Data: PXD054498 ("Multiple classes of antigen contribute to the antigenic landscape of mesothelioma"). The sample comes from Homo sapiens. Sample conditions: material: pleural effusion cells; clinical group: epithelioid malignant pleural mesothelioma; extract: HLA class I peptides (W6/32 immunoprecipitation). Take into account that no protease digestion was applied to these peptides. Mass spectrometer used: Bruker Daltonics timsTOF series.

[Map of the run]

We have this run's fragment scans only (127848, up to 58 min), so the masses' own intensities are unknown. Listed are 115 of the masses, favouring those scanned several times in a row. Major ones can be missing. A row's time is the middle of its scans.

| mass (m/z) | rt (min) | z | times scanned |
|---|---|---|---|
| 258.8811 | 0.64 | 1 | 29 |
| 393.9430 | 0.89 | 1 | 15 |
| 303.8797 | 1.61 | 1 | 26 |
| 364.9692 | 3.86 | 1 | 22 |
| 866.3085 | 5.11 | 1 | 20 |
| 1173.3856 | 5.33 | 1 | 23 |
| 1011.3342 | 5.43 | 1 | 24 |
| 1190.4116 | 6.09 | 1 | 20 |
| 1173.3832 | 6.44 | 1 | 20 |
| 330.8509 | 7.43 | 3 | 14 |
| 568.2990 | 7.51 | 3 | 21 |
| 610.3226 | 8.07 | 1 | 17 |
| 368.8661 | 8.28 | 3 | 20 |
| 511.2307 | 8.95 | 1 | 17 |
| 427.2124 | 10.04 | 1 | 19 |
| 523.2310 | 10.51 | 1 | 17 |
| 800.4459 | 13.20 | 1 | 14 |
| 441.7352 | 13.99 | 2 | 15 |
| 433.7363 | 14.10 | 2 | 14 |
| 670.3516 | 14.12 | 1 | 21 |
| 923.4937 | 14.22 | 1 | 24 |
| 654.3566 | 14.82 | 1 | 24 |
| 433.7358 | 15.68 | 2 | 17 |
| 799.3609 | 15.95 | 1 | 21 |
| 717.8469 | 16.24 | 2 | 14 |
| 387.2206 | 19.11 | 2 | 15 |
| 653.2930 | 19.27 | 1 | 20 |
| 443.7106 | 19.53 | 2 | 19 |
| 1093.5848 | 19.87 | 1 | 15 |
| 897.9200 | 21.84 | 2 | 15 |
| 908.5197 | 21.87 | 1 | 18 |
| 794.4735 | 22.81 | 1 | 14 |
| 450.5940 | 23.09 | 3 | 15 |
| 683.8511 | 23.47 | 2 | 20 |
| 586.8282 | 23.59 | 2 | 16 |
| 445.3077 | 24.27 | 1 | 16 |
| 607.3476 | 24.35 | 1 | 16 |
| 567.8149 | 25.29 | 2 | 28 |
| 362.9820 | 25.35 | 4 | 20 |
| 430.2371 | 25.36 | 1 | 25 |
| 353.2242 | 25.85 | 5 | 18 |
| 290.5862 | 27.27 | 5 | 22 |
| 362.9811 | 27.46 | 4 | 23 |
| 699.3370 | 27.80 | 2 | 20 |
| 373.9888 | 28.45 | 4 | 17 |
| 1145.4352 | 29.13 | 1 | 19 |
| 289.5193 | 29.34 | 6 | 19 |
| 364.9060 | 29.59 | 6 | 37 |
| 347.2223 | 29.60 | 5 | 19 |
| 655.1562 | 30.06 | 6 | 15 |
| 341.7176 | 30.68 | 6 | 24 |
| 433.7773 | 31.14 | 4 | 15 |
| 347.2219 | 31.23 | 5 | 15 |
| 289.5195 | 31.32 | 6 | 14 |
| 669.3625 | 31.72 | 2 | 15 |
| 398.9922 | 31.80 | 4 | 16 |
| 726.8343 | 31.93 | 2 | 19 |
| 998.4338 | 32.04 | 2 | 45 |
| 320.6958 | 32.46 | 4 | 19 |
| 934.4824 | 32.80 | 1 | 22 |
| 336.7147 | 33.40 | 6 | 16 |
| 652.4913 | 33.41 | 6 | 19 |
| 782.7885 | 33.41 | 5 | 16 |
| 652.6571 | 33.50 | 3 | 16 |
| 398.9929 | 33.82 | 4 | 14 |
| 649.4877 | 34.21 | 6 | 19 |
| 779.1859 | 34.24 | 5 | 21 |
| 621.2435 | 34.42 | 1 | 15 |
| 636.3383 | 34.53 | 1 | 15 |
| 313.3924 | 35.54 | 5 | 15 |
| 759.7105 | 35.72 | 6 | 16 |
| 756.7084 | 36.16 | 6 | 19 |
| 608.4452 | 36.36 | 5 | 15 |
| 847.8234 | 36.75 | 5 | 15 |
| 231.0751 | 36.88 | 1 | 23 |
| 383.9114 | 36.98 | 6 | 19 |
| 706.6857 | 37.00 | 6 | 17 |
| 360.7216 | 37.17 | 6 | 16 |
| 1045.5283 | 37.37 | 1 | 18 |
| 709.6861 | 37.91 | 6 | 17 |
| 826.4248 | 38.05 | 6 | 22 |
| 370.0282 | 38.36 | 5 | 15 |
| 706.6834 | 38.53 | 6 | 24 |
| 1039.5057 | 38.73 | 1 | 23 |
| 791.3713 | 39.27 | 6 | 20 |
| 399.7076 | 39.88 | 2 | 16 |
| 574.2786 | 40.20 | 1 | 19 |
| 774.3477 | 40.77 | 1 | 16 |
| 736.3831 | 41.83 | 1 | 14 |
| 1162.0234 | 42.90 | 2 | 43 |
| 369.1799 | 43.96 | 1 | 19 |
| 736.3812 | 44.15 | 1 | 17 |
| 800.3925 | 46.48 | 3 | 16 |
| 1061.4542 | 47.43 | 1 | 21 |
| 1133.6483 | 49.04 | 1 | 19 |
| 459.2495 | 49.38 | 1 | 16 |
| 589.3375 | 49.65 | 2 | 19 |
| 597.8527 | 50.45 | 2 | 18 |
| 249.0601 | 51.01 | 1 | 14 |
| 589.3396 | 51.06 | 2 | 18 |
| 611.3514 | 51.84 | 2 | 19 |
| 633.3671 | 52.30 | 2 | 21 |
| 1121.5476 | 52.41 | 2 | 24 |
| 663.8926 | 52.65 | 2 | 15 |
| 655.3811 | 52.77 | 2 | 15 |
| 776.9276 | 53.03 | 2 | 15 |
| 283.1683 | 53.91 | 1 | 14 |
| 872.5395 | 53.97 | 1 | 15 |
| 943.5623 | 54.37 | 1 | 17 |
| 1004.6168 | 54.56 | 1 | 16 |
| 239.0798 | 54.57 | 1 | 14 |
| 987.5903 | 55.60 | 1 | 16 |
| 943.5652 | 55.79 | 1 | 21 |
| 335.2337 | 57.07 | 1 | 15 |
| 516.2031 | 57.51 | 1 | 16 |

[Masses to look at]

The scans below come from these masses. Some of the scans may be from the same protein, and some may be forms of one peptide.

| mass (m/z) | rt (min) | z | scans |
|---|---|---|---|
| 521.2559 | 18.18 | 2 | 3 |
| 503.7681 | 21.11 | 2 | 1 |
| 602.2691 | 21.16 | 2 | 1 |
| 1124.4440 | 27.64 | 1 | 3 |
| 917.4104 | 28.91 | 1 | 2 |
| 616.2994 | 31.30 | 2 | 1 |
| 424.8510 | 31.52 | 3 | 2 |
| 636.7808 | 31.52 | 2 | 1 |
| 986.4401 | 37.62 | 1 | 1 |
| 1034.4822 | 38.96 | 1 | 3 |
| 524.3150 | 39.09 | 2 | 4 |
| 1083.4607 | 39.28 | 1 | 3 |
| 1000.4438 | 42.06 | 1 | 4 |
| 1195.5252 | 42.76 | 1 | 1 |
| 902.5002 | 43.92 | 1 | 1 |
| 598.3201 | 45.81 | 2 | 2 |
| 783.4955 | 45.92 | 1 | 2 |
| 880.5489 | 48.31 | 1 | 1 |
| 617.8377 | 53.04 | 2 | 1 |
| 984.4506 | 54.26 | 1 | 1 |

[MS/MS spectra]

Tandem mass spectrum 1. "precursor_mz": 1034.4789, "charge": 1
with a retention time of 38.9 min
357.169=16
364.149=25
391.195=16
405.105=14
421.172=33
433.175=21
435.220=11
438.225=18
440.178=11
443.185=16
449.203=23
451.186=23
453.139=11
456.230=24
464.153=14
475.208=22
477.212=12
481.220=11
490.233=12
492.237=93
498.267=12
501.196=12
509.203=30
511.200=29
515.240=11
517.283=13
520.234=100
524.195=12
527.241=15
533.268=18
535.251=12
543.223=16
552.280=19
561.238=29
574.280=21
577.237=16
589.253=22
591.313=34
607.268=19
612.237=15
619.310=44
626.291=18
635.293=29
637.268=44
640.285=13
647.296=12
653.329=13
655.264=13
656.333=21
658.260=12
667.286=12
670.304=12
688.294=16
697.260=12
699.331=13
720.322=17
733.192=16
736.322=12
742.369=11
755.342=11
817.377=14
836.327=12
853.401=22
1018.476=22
Ranking:
- YEAGVVSFY: 99%
Source protein: E3 ubiquitin-protein ligase TRIM38 (TRIM38, O00635)
Peaks accounted for: y(4) at 515.240 | y(7) at 742.369 | b(3) at 364.149 | b(4) at 421.172 | b(5) at 520.234 | b(6) at 619.310 | b(8) at 853.401 | y(6)-H2O at 653.329 | a(5) at 492.237 | a(6) at 591.313

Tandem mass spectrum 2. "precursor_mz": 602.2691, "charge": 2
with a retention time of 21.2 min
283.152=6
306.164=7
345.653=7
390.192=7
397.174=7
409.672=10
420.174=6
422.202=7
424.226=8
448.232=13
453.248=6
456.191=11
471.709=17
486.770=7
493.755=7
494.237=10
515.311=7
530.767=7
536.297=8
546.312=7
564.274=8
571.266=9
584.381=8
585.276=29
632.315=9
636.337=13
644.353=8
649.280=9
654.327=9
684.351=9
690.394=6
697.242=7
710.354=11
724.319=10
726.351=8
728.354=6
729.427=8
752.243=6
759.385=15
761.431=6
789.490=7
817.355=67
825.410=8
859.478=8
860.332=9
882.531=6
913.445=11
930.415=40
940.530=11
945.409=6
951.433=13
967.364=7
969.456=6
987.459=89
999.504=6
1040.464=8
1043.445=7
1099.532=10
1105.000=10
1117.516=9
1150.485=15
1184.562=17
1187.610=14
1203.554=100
Ranking:
- SEGIDFVHHY: 99%
Source protein: General transcription and DNA repair factor IIH helicase subunit XPD (ERCC2, P18074)
Peaks accounted for: y(3) at 456.191 | y(6) at 817.355 | y(7) at 930.415 | y(8) at 987.459 | y(8)++ at 494.237 | b(6) at 649.280 | y(8)-H2O at 969.456

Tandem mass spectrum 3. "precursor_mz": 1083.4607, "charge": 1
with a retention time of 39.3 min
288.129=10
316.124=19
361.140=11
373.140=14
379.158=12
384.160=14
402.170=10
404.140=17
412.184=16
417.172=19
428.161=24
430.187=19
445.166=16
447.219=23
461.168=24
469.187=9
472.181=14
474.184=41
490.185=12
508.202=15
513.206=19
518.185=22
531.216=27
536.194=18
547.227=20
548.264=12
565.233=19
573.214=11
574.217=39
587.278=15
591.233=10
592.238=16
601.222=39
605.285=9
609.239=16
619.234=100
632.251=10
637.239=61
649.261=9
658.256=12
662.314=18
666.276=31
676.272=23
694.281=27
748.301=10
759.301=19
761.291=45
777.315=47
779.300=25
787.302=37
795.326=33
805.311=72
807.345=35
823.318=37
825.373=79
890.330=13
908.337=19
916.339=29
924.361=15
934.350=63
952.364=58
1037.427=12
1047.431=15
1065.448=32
Ranking:
- EEYGGTWEL: 99%
Source protein: GEL complex subunit OPTI (RAB5IF, Q9BUV8)
Peaks accounted for: y(3) at 447.219 | y(4) at 548.264 | y(5) at 605.285 | y(6) at 662.314 | y(7) at 825.373 | b(5) at 536.194 | b(6) at 637.239 | b(7) at 823.318 | b(8) at 952.364 | y(5)-H2O at 587.278 | y(7)-H2O at 807.345 | b(4)-H2O at 461.168 | b(5)-H2O at 518.185 | b(6)-H2O at 619.234 | b(7)-H2O at 805.311 | b(8)-H2O at 934.350 | a(5) at 508.202 | a(6) at 609.239 | a(7) at 795.326 | a(8) at 924.361 | parent-H2O at 1065.448 | int. TW at 288.129 | int. WE at 316.124 | int. YGGT at 379.158 | int. GGTW at 402.170 | int. TWE at 417.172

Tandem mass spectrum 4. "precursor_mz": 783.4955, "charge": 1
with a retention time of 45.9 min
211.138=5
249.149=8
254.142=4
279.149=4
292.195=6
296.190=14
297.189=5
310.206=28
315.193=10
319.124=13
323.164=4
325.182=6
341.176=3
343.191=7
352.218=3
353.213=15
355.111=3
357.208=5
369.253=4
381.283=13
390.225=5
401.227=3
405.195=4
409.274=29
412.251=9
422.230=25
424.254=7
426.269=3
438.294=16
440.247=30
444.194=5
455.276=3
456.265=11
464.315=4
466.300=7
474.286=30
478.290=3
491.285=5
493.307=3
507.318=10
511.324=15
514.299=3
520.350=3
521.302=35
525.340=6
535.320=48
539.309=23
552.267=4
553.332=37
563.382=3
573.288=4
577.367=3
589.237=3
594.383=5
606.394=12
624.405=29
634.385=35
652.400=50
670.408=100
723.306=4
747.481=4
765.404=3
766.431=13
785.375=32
Ranking:
- IPVVGSVL: 99%
Source protein: Pyridoxal-dependent decarboxylase domain-containing protein 1 (PDXDC1, Q6P996)
Peaks accounted for: y(5) at 474.286 | y(7) at 670.408 | b(2) at 211.138 | b(3) at 310.206 | b(4) at 409.274 | b(5) at 466.300 | b(6) at 553.332 | b(7) at 652.400 | y(4)-H2O at 357.208 | y(5)-H2O at 456.265 | b(6)-H2O at 535.320 | b(7)-H2O at 634.385 | a(4) at 381.283 | a(6) at 525.340 | a(7) at 624.405 | int. PVV at 296.190 | int. VVGS at 343.191 | int. PVVG at 353.213 | int. PVVGS at 440.247 | int. PVVGSV at 539.309 | int. PVV isotope at 297.189

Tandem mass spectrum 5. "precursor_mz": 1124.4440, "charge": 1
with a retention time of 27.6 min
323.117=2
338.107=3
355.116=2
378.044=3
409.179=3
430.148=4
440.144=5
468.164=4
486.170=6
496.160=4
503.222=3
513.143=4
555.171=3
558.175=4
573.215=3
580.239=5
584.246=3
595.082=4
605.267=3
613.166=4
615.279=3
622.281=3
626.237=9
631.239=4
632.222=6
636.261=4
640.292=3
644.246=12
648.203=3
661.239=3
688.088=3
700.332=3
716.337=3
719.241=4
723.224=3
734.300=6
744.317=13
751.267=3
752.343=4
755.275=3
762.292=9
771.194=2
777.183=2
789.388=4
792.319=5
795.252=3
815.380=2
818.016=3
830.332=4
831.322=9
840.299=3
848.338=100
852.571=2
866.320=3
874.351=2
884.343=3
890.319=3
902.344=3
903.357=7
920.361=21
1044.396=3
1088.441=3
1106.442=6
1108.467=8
Ranking:
- FEPDDGTSAW: 99%
Source protein: Ubiquitin-associated protein 2-like (UBAP2L, Q14157)
Peaks accounted for: y(6) at 636.261 | y(8) at 848.338 | b(6) at 661.239 | b(7) at 762.292 | b(9) at 920.361 | y(5)-H2O at 503.222 | y(8)-H2O at 830.332 | b(9)-H2O at 902.344 | a(7) at 734.300 | parent-H2O at 1106.442 | int. PDDGTS at 573.215

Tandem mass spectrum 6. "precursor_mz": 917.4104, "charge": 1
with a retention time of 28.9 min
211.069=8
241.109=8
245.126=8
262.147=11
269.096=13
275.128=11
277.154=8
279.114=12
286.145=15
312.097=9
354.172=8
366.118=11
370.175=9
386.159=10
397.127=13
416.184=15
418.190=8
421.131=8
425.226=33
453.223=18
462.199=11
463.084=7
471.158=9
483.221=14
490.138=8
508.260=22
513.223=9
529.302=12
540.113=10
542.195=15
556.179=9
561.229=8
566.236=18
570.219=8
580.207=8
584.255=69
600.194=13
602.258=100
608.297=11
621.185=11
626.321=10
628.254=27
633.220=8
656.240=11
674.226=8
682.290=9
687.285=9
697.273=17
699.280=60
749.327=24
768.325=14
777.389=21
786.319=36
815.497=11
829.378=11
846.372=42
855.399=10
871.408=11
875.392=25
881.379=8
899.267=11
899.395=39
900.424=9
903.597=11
Ranking:
- APFHMDSL: 99%
Source protein: E3 ubiquitin-protein ligase TRIM38 (TRIM38, O00635)
Peaks accounted for: y(5) at 602.258 | y(6) at 749.327 | y(7) at 846.372 | b(4) at 453.223 | b(5) at 584.255 | b(6) at 699.280 | b(7) at 786.319 | b(5)-H2O at 566.236 | b(7)-H2O at 768.325 | a(4) at 425.226 | parent-H2O at 899.395 | int. PF at 245.126 | int. HMDS at 471.158 | int. PFHM at 513.223 | int. PFHMD at 628.254

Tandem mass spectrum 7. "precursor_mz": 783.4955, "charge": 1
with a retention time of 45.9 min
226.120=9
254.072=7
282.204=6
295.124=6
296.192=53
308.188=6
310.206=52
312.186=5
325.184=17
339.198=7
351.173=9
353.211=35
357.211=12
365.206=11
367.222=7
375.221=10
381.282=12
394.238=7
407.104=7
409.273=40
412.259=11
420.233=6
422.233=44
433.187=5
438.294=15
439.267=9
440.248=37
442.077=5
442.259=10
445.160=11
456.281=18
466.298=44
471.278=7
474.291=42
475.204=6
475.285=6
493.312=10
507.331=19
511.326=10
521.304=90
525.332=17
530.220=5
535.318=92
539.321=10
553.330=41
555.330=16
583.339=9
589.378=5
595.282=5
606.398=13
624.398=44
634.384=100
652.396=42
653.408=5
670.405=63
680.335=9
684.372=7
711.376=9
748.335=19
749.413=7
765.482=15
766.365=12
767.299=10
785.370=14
The same precursor as scan 4 and at about the same time. The peaks in common include that scan's b(3), b(4), b(5), b(6), b(7), y(5) and y(7).
Ranking:
- IPVVGSVL: 99%
Source protein: Pyridoxal-dependent decarboxylase domain-containing protein 1 (PDXDC1, Q6P996)
Peaks accounted for: y(4) at 375.221 | y(5) at 474.291 | y(7) at 670.405 | b(3) at 310.206 | b(4) at 409.273 | b(5) at 466.298 | b(6) at 553.330 | b(7) at 652.396 | y(4)-H2O at 357.211 | y(5)-H2O at 456.281 | b(6)-H2O at 535.318 | b(7)-H2O at 634.384 | a(4) at 381.282 | a(6) at 525.332 | a(7) at 624.398 | parent-H2O at 765.482 | int. PVV at 296.192 | int. PVVG at 353.211 | int. PVVGS at 440.248 | int. PVVGSV at 539.321 | b(7) isotope at 653.408

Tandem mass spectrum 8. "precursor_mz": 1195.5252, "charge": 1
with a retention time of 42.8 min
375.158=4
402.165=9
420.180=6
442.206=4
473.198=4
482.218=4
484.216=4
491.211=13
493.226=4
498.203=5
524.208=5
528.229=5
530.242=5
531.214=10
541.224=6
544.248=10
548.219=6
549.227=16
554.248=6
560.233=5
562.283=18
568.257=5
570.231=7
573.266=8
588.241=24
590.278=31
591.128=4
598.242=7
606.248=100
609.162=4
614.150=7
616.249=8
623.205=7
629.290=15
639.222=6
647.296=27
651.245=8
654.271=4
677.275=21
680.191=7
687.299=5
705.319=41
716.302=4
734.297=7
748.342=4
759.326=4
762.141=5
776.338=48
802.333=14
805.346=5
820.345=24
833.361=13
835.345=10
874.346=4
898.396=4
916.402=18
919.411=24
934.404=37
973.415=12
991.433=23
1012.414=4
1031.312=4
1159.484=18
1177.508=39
Ranking:
- FEVDVGEGTGW: 99%
Source protein: E3 ubiquitin-protein ligase TRIM38 (TRIM38, O00635)
Peaks accounted for: y(4) at 420.180 | y(5) at 549.227 | y(6) at 606.248 | y(7) at 705.319 | y(8) at 820.345 | y(9) at 919.411 | b(4) at 491.211 | b(5) at 590.278 | b(6) at 647.296 | b(7) at 776.338 | b(8) at 833.361 | b(9) at 934.404 | b(10) at 991.433 | y(5)-H2O at 531.214 | y(6)-H2O at 588.241 | y(7)-H2O at 687.299 | y(8)-H2O at 802.333 | b(6)-H2O at 629.290 | b(9)-H2O at 916.402 | b(10)-H2O at 973.415 | a(5) at 562.283 | a(7) at 748.342 | parent-H2O at 1177.508

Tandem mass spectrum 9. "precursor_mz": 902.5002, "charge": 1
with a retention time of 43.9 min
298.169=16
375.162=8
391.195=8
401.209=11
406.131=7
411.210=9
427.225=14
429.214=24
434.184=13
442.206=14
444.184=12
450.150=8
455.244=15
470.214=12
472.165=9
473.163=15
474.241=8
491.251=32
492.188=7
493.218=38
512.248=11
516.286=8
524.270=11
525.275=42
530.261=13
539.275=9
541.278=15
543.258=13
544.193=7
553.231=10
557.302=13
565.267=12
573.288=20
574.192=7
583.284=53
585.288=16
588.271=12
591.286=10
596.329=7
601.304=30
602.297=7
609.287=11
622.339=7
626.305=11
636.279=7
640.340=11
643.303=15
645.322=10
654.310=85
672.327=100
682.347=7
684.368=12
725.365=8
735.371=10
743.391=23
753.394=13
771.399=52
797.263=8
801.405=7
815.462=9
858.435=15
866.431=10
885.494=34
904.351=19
Ranking:
- SPLMTAAVL: 99%
Source protein: Pyridoxal-dependent decarboxylase domain-containing protein 1 (PDXDC1, Q6P996)
Peaks accounted for: y(8) at 815.462 | b(3) at 298.169 | b(4) at 429.214 | b(5) at 530.261 | b(6) at 601.304 | b(7) at 672.327 | b(8) at 771.399 | b(4)-H2O at 411.210 | b(5)-H2O at 512.248 | b(6)-H2O at 583.284 | b(7)-H2O at 654.310 | b(8)-H2O at 753.394 | int. MTAA at 375.162 | b(6) isotope at 602.297

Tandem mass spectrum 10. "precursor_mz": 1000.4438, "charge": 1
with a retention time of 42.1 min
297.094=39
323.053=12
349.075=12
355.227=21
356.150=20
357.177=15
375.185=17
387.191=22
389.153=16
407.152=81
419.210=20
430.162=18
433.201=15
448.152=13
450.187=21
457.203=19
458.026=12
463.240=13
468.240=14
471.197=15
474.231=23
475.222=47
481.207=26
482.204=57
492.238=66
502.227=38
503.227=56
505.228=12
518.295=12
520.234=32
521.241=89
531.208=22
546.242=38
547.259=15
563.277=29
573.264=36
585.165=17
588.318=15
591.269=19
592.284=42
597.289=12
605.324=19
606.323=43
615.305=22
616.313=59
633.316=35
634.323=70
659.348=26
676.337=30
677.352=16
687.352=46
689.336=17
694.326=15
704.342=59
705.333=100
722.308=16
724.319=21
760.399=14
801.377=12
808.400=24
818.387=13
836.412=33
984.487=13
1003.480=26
Ranking:
- SFDGIIAMM[+15.9949]: 60%
- SFDGIIAM[+15.9949]M: 35%
Source protein: Transcription elongation factor SPT4 (SUPT4H1, P63272)
Peaks accounted for under the best match: y(2) at 297.094 | y(4) at 481.207 | b(4) at 407.152 | b(5) at 520.234 | b(6) at 633.316 | b(7) at 704.342 | b(5)-H2O at 502.227 | b(6)-H2O at 615.305 | a(5) at 492.238 | a(6) at 605.324

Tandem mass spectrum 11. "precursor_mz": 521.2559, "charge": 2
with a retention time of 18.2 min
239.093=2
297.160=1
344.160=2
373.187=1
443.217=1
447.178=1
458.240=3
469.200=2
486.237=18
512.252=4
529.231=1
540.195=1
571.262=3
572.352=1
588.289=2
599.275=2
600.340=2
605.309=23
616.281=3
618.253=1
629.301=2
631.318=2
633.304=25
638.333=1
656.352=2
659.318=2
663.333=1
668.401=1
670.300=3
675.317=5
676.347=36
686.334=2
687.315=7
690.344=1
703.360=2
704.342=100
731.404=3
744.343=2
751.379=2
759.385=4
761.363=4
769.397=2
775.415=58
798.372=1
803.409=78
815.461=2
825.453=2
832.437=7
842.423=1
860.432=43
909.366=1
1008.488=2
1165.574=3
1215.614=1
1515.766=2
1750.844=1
Ranking:
- TRNNFAVGY: 99%
Source protein: Non-selective voltage-gated ion channel VDAC2 (VDAC2, P45880)
Peaks accounted for: b(4) at 486.237 | b(5) at 633.304 | b(6) at 704.342 | b(7) at 803.409 | b(8) at 860.432 | b(5)-NH3 at 616.281 | b(6)-H2O at 686.334 | b(6)-NH3 at 687.315 | b(6)-NH3++ at 344.160 | b(8)-H2O at 842.423 | a(4) at 458.240 | a(5) at 605.309 | a(6) at 676.347 | a(7) at 775.415 | a(8) at 832.437 | parent-H2O++ at 512.252

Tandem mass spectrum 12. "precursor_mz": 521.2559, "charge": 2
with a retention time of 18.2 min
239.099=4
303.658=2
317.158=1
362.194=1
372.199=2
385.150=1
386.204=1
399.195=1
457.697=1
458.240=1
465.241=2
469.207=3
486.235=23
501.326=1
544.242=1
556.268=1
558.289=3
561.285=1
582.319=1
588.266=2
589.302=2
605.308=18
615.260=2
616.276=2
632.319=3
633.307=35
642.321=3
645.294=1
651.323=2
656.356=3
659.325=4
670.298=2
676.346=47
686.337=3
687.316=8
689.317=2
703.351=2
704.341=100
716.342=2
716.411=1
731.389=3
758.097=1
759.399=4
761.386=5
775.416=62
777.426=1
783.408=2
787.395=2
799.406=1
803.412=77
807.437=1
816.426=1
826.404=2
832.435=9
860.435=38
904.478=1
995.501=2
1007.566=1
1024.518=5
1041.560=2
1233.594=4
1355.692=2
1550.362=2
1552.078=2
Same precursor as scan 11 and at about the same time. Recurring here: scan 11's b(4), b(5), b(6), b(7) and b(8).
Ranking:
- TRNNFAVGY: 99%
Source protein: Non-selective voltage-gated ion channel VDAC2 (VDAC2, P45880)
Peaks accounted for: y(2) at 239.099 | y(5) at 556.268 | y(6) at 670.298 | b(3) at 372.199 | b(4) at 486.235 | b(5) at 633.307 | b(5)++ at 317.158 | b(6) at 704.341 | b(7) at 803.412 | b(8) at 860.435 | b(4)-NH3 at 469.207 | b(5)-NH3 at 616.276 | b(6)-H2O at 686.337 | b(6)-NH3 at 687.316 | a(4) at 458.240 | a(5) at 605.308 | a(6) at 676.346 | a(7) at 775.416 | a(8) at 832.435

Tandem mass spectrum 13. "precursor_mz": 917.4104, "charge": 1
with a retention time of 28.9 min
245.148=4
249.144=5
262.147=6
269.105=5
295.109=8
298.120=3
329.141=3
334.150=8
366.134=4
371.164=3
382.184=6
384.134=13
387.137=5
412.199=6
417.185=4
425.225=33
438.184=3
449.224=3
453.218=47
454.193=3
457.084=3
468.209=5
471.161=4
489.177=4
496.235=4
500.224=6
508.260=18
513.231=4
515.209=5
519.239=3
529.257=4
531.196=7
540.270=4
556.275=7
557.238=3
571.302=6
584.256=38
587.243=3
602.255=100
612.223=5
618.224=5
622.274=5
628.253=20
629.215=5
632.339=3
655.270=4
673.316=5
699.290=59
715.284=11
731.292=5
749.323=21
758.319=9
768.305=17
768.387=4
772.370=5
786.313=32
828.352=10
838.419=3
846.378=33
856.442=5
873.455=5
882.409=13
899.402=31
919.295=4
The same precursor as scan 6 and at about the same time. Recurring here: that scan's b(4), b(5), b(6), b(7), y(5), y(6) and y(7).
Ranking:
- APFHMDSL: 99%
Source protein: E3 ubiquitin-protein ligase TRIM38 (TRIM38, O00635)
Peaks accounted for: y(3) at 334.150 | y(5) at 602.255 | y(6) at 749.323 | y(7) at 846.378 | b(4) at 453.218 | b(5) at 584.256 | b(6) at 699.290 | b(7) at 786.313 | y(6)-H2O at 731.292 | y(7)-H2O at 828.352 | b(7)-H2O at 768.305 | a(4) at 425.225 | a(7) at 758.319 | parent-H2O at 899.402 | int. HM at 269.105 | int. PFH at 382.184 | int. HMD at 384.134 | int. HMDS at 471.161 | int. FHMD at 531.196 | int. PFHMD at 628.253 | int. PFHMDS at 715.284

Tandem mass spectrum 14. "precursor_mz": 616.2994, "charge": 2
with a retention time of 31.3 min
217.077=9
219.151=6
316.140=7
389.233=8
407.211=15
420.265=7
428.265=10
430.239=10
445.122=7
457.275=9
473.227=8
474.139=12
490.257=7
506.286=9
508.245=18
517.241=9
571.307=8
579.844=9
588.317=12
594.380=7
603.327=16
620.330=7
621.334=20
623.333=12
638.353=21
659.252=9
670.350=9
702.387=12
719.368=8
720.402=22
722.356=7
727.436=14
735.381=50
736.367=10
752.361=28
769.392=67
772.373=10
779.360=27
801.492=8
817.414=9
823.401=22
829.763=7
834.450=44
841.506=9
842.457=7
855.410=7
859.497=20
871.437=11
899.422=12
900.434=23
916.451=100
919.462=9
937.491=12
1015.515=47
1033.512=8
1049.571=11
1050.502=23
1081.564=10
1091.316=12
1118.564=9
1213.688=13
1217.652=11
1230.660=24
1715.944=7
Ranking:
- SEVFMKTLNY: 99%
Source protein: DNA-directed RNA polymerase II subunit RPB4 (POLR2D, O15514)
Peaks accounted for: y(5) at 638.353 | y(6) at 769.392 | y(7) at 916.451 | y(8) at 1015.515 | y(8)++ at 508.245 | b(2) at 217.077 | b(3) at 316.140 | b(6) at 722.356 | b(7) at 823.401 | b(9) at 1050.502 | y(5)-H2O at 620.330 | y(5)-NH3 at 621.334 | y(6)-NH3 at 752.361 | y(7)-NH3 at 899.422 | b(8)-NH3 at 919.462 | b(9)-NH3 at 1033.512 | b(9)-NH3++ at 517.241 | int. FMK at 407.211 | int. KTLN at 457.275

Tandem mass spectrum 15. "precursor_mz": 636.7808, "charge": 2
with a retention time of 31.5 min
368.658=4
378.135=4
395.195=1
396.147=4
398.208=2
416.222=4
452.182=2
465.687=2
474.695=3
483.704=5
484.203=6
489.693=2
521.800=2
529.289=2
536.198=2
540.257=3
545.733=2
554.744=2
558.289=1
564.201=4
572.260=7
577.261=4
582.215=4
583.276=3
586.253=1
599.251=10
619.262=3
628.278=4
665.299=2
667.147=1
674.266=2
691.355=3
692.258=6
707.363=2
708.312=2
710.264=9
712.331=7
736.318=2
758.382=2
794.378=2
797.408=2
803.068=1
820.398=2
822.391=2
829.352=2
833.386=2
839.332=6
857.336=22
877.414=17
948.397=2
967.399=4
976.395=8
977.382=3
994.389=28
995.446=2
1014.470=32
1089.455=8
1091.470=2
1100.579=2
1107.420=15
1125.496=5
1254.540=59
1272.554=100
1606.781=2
Ranking:
- EEHGEQFHLF: 99%
Source protein: E3 ubiquitin-protein ligase TRIM38 (TRIM38, O00635)
Peaks accounted for: y(3) at 416.222 | y(5) at 691.355 | y(6) at 820.398 | y(7) at 877.414 | y(8) at 1014.470 | y(9)++ at 572.260 | b(3) at 396.147 | b(5) at 582.215 | b(6) at 710.264 | b(7) at 857.336 | b(8) at 994.389 | y(9)-H2O at 1125.496 | b(3)-H2O at 378.135 | b(5)-H2O at 564.201 | b(6)-H2O at 692.258 | b(7)-H2O at 839.332 | b(8)-H2O at 976.395 | b(8)-NH3 at 977.382 | b(9)-H2O at 1089.455 | b(9)-NH3++ at 545.733 | a(7) at 829.352 | parent-NH3++ at 628.278 | parent at 1272.554 | int. HGEQ at 452.182

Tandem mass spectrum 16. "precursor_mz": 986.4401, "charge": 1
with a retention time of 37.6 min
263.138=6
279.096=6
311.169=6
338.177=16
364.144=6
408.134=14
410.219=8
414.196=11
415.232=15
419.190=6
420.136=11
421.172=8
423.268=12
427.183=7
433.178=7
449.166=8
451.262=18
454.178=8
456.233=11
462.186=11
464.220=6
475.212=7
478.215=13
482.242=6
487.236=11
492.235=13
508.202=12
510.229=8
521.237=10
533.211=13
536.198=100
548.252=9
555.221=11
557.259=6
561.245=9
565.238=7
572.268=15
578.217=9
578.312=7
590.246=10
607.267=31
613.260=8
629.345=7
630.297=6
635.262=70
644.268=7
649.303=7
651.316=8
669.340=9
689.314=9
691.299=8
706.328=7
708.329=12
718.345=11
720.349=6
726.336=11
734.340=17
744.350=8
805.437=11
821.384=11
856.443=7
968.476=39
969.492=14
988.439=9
Ranking:
- DYEAGVVSF: 99%
Source protein: E3 ubiquitin-protein ligase TRIM38 (TRIM38, O00635)
Peaks accounted for: y(4) at 451.262 | y(7) at 708.329 | b(2) at 279.096 | b(3) at 408.134 | b(5) at 536.198 | b(6) at 635.262 | b(7) at 734.340 | b(8) at 821.384 | a(5) at 508.202 | a(6) at 607.267 | a(7) at 706.328 | int. YEA at 364.144 | int. YEAG at 421.172

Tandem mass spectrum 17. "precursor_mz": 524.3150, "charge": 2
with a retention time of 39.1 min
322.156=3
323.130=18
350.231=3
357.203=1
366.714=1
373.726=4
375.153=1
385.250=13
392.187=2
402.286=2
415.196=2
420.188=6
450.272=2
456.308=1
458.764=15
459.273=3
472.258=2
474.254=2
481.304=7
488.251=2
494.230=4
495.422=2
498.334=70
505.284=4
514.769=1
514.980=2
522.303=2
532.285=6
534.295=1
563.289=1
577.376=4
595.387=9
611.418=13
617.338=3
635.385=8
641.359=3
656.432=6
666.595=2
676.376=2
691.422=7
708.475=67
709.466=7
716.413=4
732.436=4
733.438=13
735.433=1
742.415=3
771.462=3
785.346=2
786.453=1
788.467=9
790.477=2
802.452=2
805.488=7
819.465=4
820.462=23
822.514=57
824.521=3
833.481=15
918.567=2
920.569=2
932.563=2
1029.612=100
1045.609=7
Ranking:
- LELGHLPRL: 98%
Source protein: Ras-interacting protein 1 (RASIP1, Q5U651)
Peaks accounted for: y(3) at 385.250 | y(4) at 498.334 | y(5) at 635.385 | y(7) at 805.488 | b(8)++ at 458.764 | y(4)-NH3 at 481.304 | y(7)-NH3 at 788.467 | b(5)-H2O at 532.285 | b(7)-H2O at 742.415 | b(8)++ isotope at 459.273

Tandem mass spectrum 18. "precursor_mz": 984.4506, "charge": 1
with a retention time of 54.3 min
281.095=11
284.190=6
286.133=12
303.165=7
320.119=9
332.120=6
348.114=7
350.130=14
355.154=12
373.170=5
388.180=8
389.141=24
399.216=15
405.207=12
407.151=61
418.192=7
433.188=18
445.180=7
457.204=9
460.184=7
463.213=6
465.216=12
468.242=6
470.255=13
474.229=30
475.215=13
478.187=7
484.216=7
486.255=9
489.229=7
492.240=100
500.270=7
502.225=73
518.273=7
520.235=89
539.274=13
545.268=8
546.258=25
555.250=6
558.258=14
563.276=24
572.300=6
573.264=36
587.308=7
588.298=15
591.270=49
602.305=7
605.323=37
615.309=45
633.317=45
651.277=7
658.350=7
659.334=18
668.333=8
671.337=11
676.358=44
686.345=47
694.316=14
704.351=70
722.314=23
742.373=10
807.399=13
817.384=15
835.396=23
Ranking:
- SFDGIIAMM: 99%
Source protein: Transcription elongation factor SPT4 (SUPT4H1, P63272)
Peaks accounted for: y(2) at 281.095 | y(4) at 465.216 | b(3) at 350.130 | b(4) at 407.151 | b(5) at 520.235 | b(6) at 633.317 | b(7) at 704.351 | b(8) at 835.396 | b(4)-H2O at 389.141 | b(5)-H2O at 502.225 | b(6)-H2O at 615.309 | b(7)-H2O at 686.345 | b(8)-H2O at 817.384 | a(5) at 492.240 | a(6) at 605.323 | a(7) at 676.358 | a(8) at 807.399 | int. GII at 284.190 | int. DGI at 286.133 | int. FDG at 320.119 | int. DGII at 399.216

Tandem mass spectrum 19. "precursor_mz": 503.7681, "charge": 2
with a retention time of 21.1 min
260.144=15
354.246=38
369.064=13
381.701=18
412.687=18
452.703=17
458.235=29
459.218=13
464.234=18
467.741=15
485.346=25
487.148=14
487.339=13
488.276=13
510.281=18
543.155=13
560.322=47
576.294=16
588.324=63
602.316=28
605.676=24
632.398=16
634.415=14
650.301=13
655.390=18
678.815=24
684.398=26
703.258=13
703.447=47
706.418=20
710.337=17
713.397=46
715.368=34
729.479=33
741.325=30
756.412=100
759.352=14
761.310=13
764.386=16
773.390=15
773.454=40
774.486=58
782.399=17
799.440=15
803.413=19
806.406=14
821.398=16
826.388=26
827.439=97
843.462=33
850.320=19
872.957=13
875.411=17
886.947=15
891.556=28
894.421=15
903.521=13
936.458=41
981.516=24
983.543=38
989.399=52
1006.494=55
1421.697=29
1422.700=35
Ranking:
- CEAAFPKKL: 90%
Source protein: Vesicle-trafficking protein SEC22b (SEC22B, O75396)
Peaks accounted for: y(4) at 485.346 | y(5) at 632.398 | y(6) at 703.447 | y(7) at 774.486 | y(8) at 903.521 | b(8) at 875.411

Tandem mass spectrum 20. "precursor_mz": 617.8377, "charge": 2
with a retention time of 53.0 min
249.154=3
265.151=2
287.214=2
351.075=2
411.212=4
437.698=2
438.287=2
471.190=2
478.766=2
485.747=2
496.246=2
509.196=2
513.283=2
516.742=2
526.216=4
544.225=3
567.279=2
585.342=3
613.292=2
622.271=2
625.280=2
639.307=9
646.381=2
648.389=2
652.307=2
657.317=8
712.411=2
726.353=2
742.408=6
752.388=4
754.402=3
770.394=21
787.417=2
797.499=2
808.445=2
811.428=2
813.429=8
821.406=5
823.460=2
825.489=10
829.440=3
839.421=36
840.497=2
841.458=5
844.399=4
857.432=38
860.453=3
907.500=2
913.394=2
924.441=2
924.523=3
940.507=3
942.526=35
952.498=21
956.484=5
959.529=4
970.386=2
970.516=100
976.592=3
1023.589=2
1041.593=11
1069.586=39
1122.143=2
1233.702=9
Ranking:
- EEERLISLVF: 99%
Source protein: Vacuolar protein sorting-associated protein 54 (VPS54, Q9P1Q0)
Peaks accounted for: y(2) at 265.151 | y(8) at 976.592 | b(4) at 544.225 | b(5) at 657.317 | b(6) at 770.394 | b(7) at 857.432 | b(8) at 970.516 | b(8)++ at 485.747 | b(9) at 1069.586 | y(8)-NH3 at 959.529 | b(4)-H2O at 526.216 | b(5)-H2O at 639.307 | b(6)-H2O at 752.388 | b(7)-H2O at 839.421 | b(8)-H2O at 952.498 | a(6) at 742.408 | a(7) at 829.440 | a(8) at 942.526 | a(9) at 1041.593

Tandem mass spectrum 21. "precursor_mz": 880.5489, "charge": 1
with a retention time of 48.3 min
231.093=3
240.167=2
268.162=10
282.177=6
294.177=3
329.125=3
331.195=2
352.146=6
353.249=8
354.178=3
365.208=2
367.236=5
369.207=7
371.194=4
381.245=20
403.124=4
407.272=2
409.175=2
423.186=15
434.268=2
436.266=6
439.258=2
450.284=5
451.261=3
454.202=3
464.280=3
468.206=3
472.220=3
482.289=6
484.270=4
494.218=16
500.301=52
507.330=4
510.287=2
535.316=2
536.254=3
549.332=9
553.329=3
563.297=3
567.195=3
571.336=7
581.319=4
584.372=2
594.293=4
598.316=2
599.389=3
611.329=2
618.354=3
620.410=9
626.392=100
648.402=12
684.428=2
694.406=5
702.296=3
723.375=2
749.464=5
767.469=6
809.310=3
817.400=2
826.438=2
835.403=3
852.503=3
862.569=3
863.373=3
Ranking:
- LPAVPAVTL: 98%
Source protein: Pyridoxal-dependent decarboxylase domain-containing protein 1 (PDXDC1, Q6P996) (or a close relative)
Peaks accounted for: y(5) at 500.301 | y(8) at 767.469 | b(3) at 282.177 | b(4) at 381.245 | b(6) at 549.332 | b(7) at 648.402 | b(8) at 749.464 | y(5)-H2O at 482.289 | a(4) at 353.249 | a(7) at 620.410 | int. PAV at 268.162 | int. VPAV at 367.236 | int. PAVT at 369.207 | int. PAVPAV at 535.316

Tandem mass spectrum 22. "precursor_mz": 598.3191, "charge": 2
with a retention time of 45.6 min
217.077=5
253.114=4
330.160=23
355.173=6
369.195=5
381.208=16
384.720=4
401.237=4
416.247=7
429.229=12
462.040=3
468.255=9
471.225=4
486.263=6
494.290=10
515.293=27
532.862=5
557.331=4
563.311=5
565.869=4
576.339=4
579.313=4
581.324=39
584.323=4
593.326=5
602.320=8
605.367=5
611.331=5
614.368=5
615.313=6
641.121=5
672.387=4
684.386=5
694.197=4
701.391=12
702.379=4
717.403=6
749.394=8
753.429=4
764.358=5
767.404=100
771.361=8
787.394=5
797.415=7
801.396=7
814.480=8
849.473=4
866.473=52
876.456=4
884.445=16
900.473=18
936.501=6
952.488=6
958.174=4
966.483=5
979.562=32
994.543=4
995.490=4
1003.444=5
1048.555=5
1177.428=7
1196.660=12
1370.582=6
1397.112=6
Ranking:
- SEIVWSIKSF: 99%
Source protein: AP-1 complex subunit mu-1 (AP1M1, Q9BXS5)
Peaks accounted for: y(2) at 253.114 | y(3) at 381.208 | y(4) at 494.290 | y(5) at 581.324 | y(6) at 767.404 | y(7) at 866.473 | y(8) at 979.562 | b(2) at 217.077 | b(3) at 330.160 | b(4) at 429.229 | b(5) at 615.313 | y(5)-H2O at 563.311 | y(6)-H2O at 749.394 | b(7)-H2O at 797.415 | a(4) at 401.237 | int. SIKS at 416.247 | int. IVWS at 486.263 | int. WSIK at 515.293

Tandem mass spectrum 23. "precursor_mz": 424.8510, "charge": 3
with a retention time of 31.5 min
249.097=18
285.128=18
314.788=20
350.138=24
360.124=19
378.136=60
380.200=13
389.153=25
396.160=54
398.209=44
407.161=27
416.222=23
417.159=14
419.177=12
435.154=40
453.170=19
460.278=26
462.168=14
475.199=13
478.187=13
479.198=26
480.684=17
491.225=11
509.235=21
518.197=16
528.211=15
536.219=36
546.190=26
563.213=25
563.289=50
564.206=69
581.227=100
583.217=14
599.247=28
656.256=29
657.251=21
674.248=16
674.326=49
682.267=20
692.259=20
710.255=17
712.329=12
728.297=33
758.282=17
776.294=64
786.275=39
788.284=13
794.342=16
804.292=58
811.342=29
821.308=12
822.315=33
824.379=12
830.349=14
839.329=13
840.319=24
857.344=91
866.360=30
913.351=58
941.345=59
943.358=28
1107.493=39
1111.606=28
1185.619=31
The same neutral mass as scan 15, in a different charge state and at about the same time. Recurring here: that scan's b(6), b(7) and y(3).
Ranking:
- EEHGEQFHLF: 90%
Source protein: E3 ubiquitin-protein ligase TRIM38 (TRIM38, O00635)
Peaks accounted for: y(3) at 416.222 | y(4) at 563.289 | b(3) at 396.160 | b(4) at 453.170 | b(6) at 710.255 | b(7) at 857.344 | b(9) at 1107.493 | y(5)-NH3 at 674.326 | b(3)-H2O at 378.136 | b(4)-H2O at 435.154 | b(5)-H2O at 564.206 | b(6)-H2O at 692.259 | b(7)-H2O at 839.329 | b(7)-NH3 at 840.319 | a(6) at 682.267 | parent-NH3+++ at 419.177

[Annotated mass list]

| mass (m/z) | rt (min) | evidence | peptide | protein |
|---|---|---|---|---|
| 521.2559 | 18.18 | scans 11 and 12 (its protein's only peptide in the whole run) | TRNNFAVGY | VDAC2 (rests on one peptide) |
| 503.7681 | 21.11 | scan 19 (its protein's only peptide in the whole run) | CEAAFPKKL | SEC22B (rests on one peptide) |
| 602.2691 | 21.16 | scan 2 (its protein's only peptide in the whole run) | SEGIDFVHHY | ERCC2 (rests on one peptide) |
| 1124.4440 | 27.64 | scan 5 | FEPDDGTSAW | UBAP2L |
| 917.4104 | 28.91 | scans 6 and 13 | APFHMDSL | TRIM38 |
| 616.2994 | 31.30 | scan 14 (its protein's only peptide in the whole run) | SEVFMKTLNY | POLR2D (rests on one peptide) |
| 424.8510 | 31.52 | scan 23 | EEHGEQFHLF | TRIM38 |
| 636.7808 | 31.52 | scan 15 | EEHGEQFHLF | TRIM38 |
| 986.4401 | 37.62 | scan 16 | DYEAGVVSF | TRIM38 |
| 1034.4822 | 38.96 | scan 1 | YEAGVVSFY | TRIM38 |
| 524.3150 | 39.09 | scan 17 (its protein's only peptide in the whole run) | LELGHLPRL | RASIP1 (rests on one peptide) |
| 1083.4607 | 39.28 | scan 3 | EEYGGTWEL | RAB5IF |
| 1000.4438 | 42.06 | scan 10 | SFDGIIAMM[+15.9949] (site uncertain) | SUPT4H1 |
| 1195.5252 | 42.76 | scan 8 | FEVDVGEGTGW | TRIM38 |
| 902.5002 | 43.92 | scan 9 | SPLMTAAVL | PDXDC1 |
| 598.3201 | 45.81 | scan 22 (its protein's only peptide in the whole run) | SEIVWSIKSF | AP1M1 (rests on one peptide) |
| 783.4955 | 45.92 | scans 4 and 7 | IPVVGSVL | PDXDC1 |
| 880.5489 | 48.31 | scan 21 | LPAVPAVTL | PDXDC1 (or a close relative) |
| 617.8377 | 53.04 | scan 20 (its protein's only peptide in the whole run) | EEERLISLVF | VPS54 (rests on one peptide) |
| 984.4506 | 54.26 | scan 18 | SFDGIIAMM | SUPT4H1 |

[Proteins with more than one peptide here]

- Scans 1, 6, 8, 13, 15, 16 and 23: 5 peptides of E3 ubiquitin-protein ligase TRIM38 (TRIM38, O00635). These scans cover residues 64-71, 94-103, 349-359 and 417-426 of its 465 residues.
- Scans 4, 7, 9 and 21: 3 peptides of Pyridoxal-dependent decarboxylase domain-containing protein 1 (PDXDC1, Q6P996). These scans cover residues 305-313, 460-468 and 641-648 of its 788 residues. 1 of the peptides could also come from a close relative.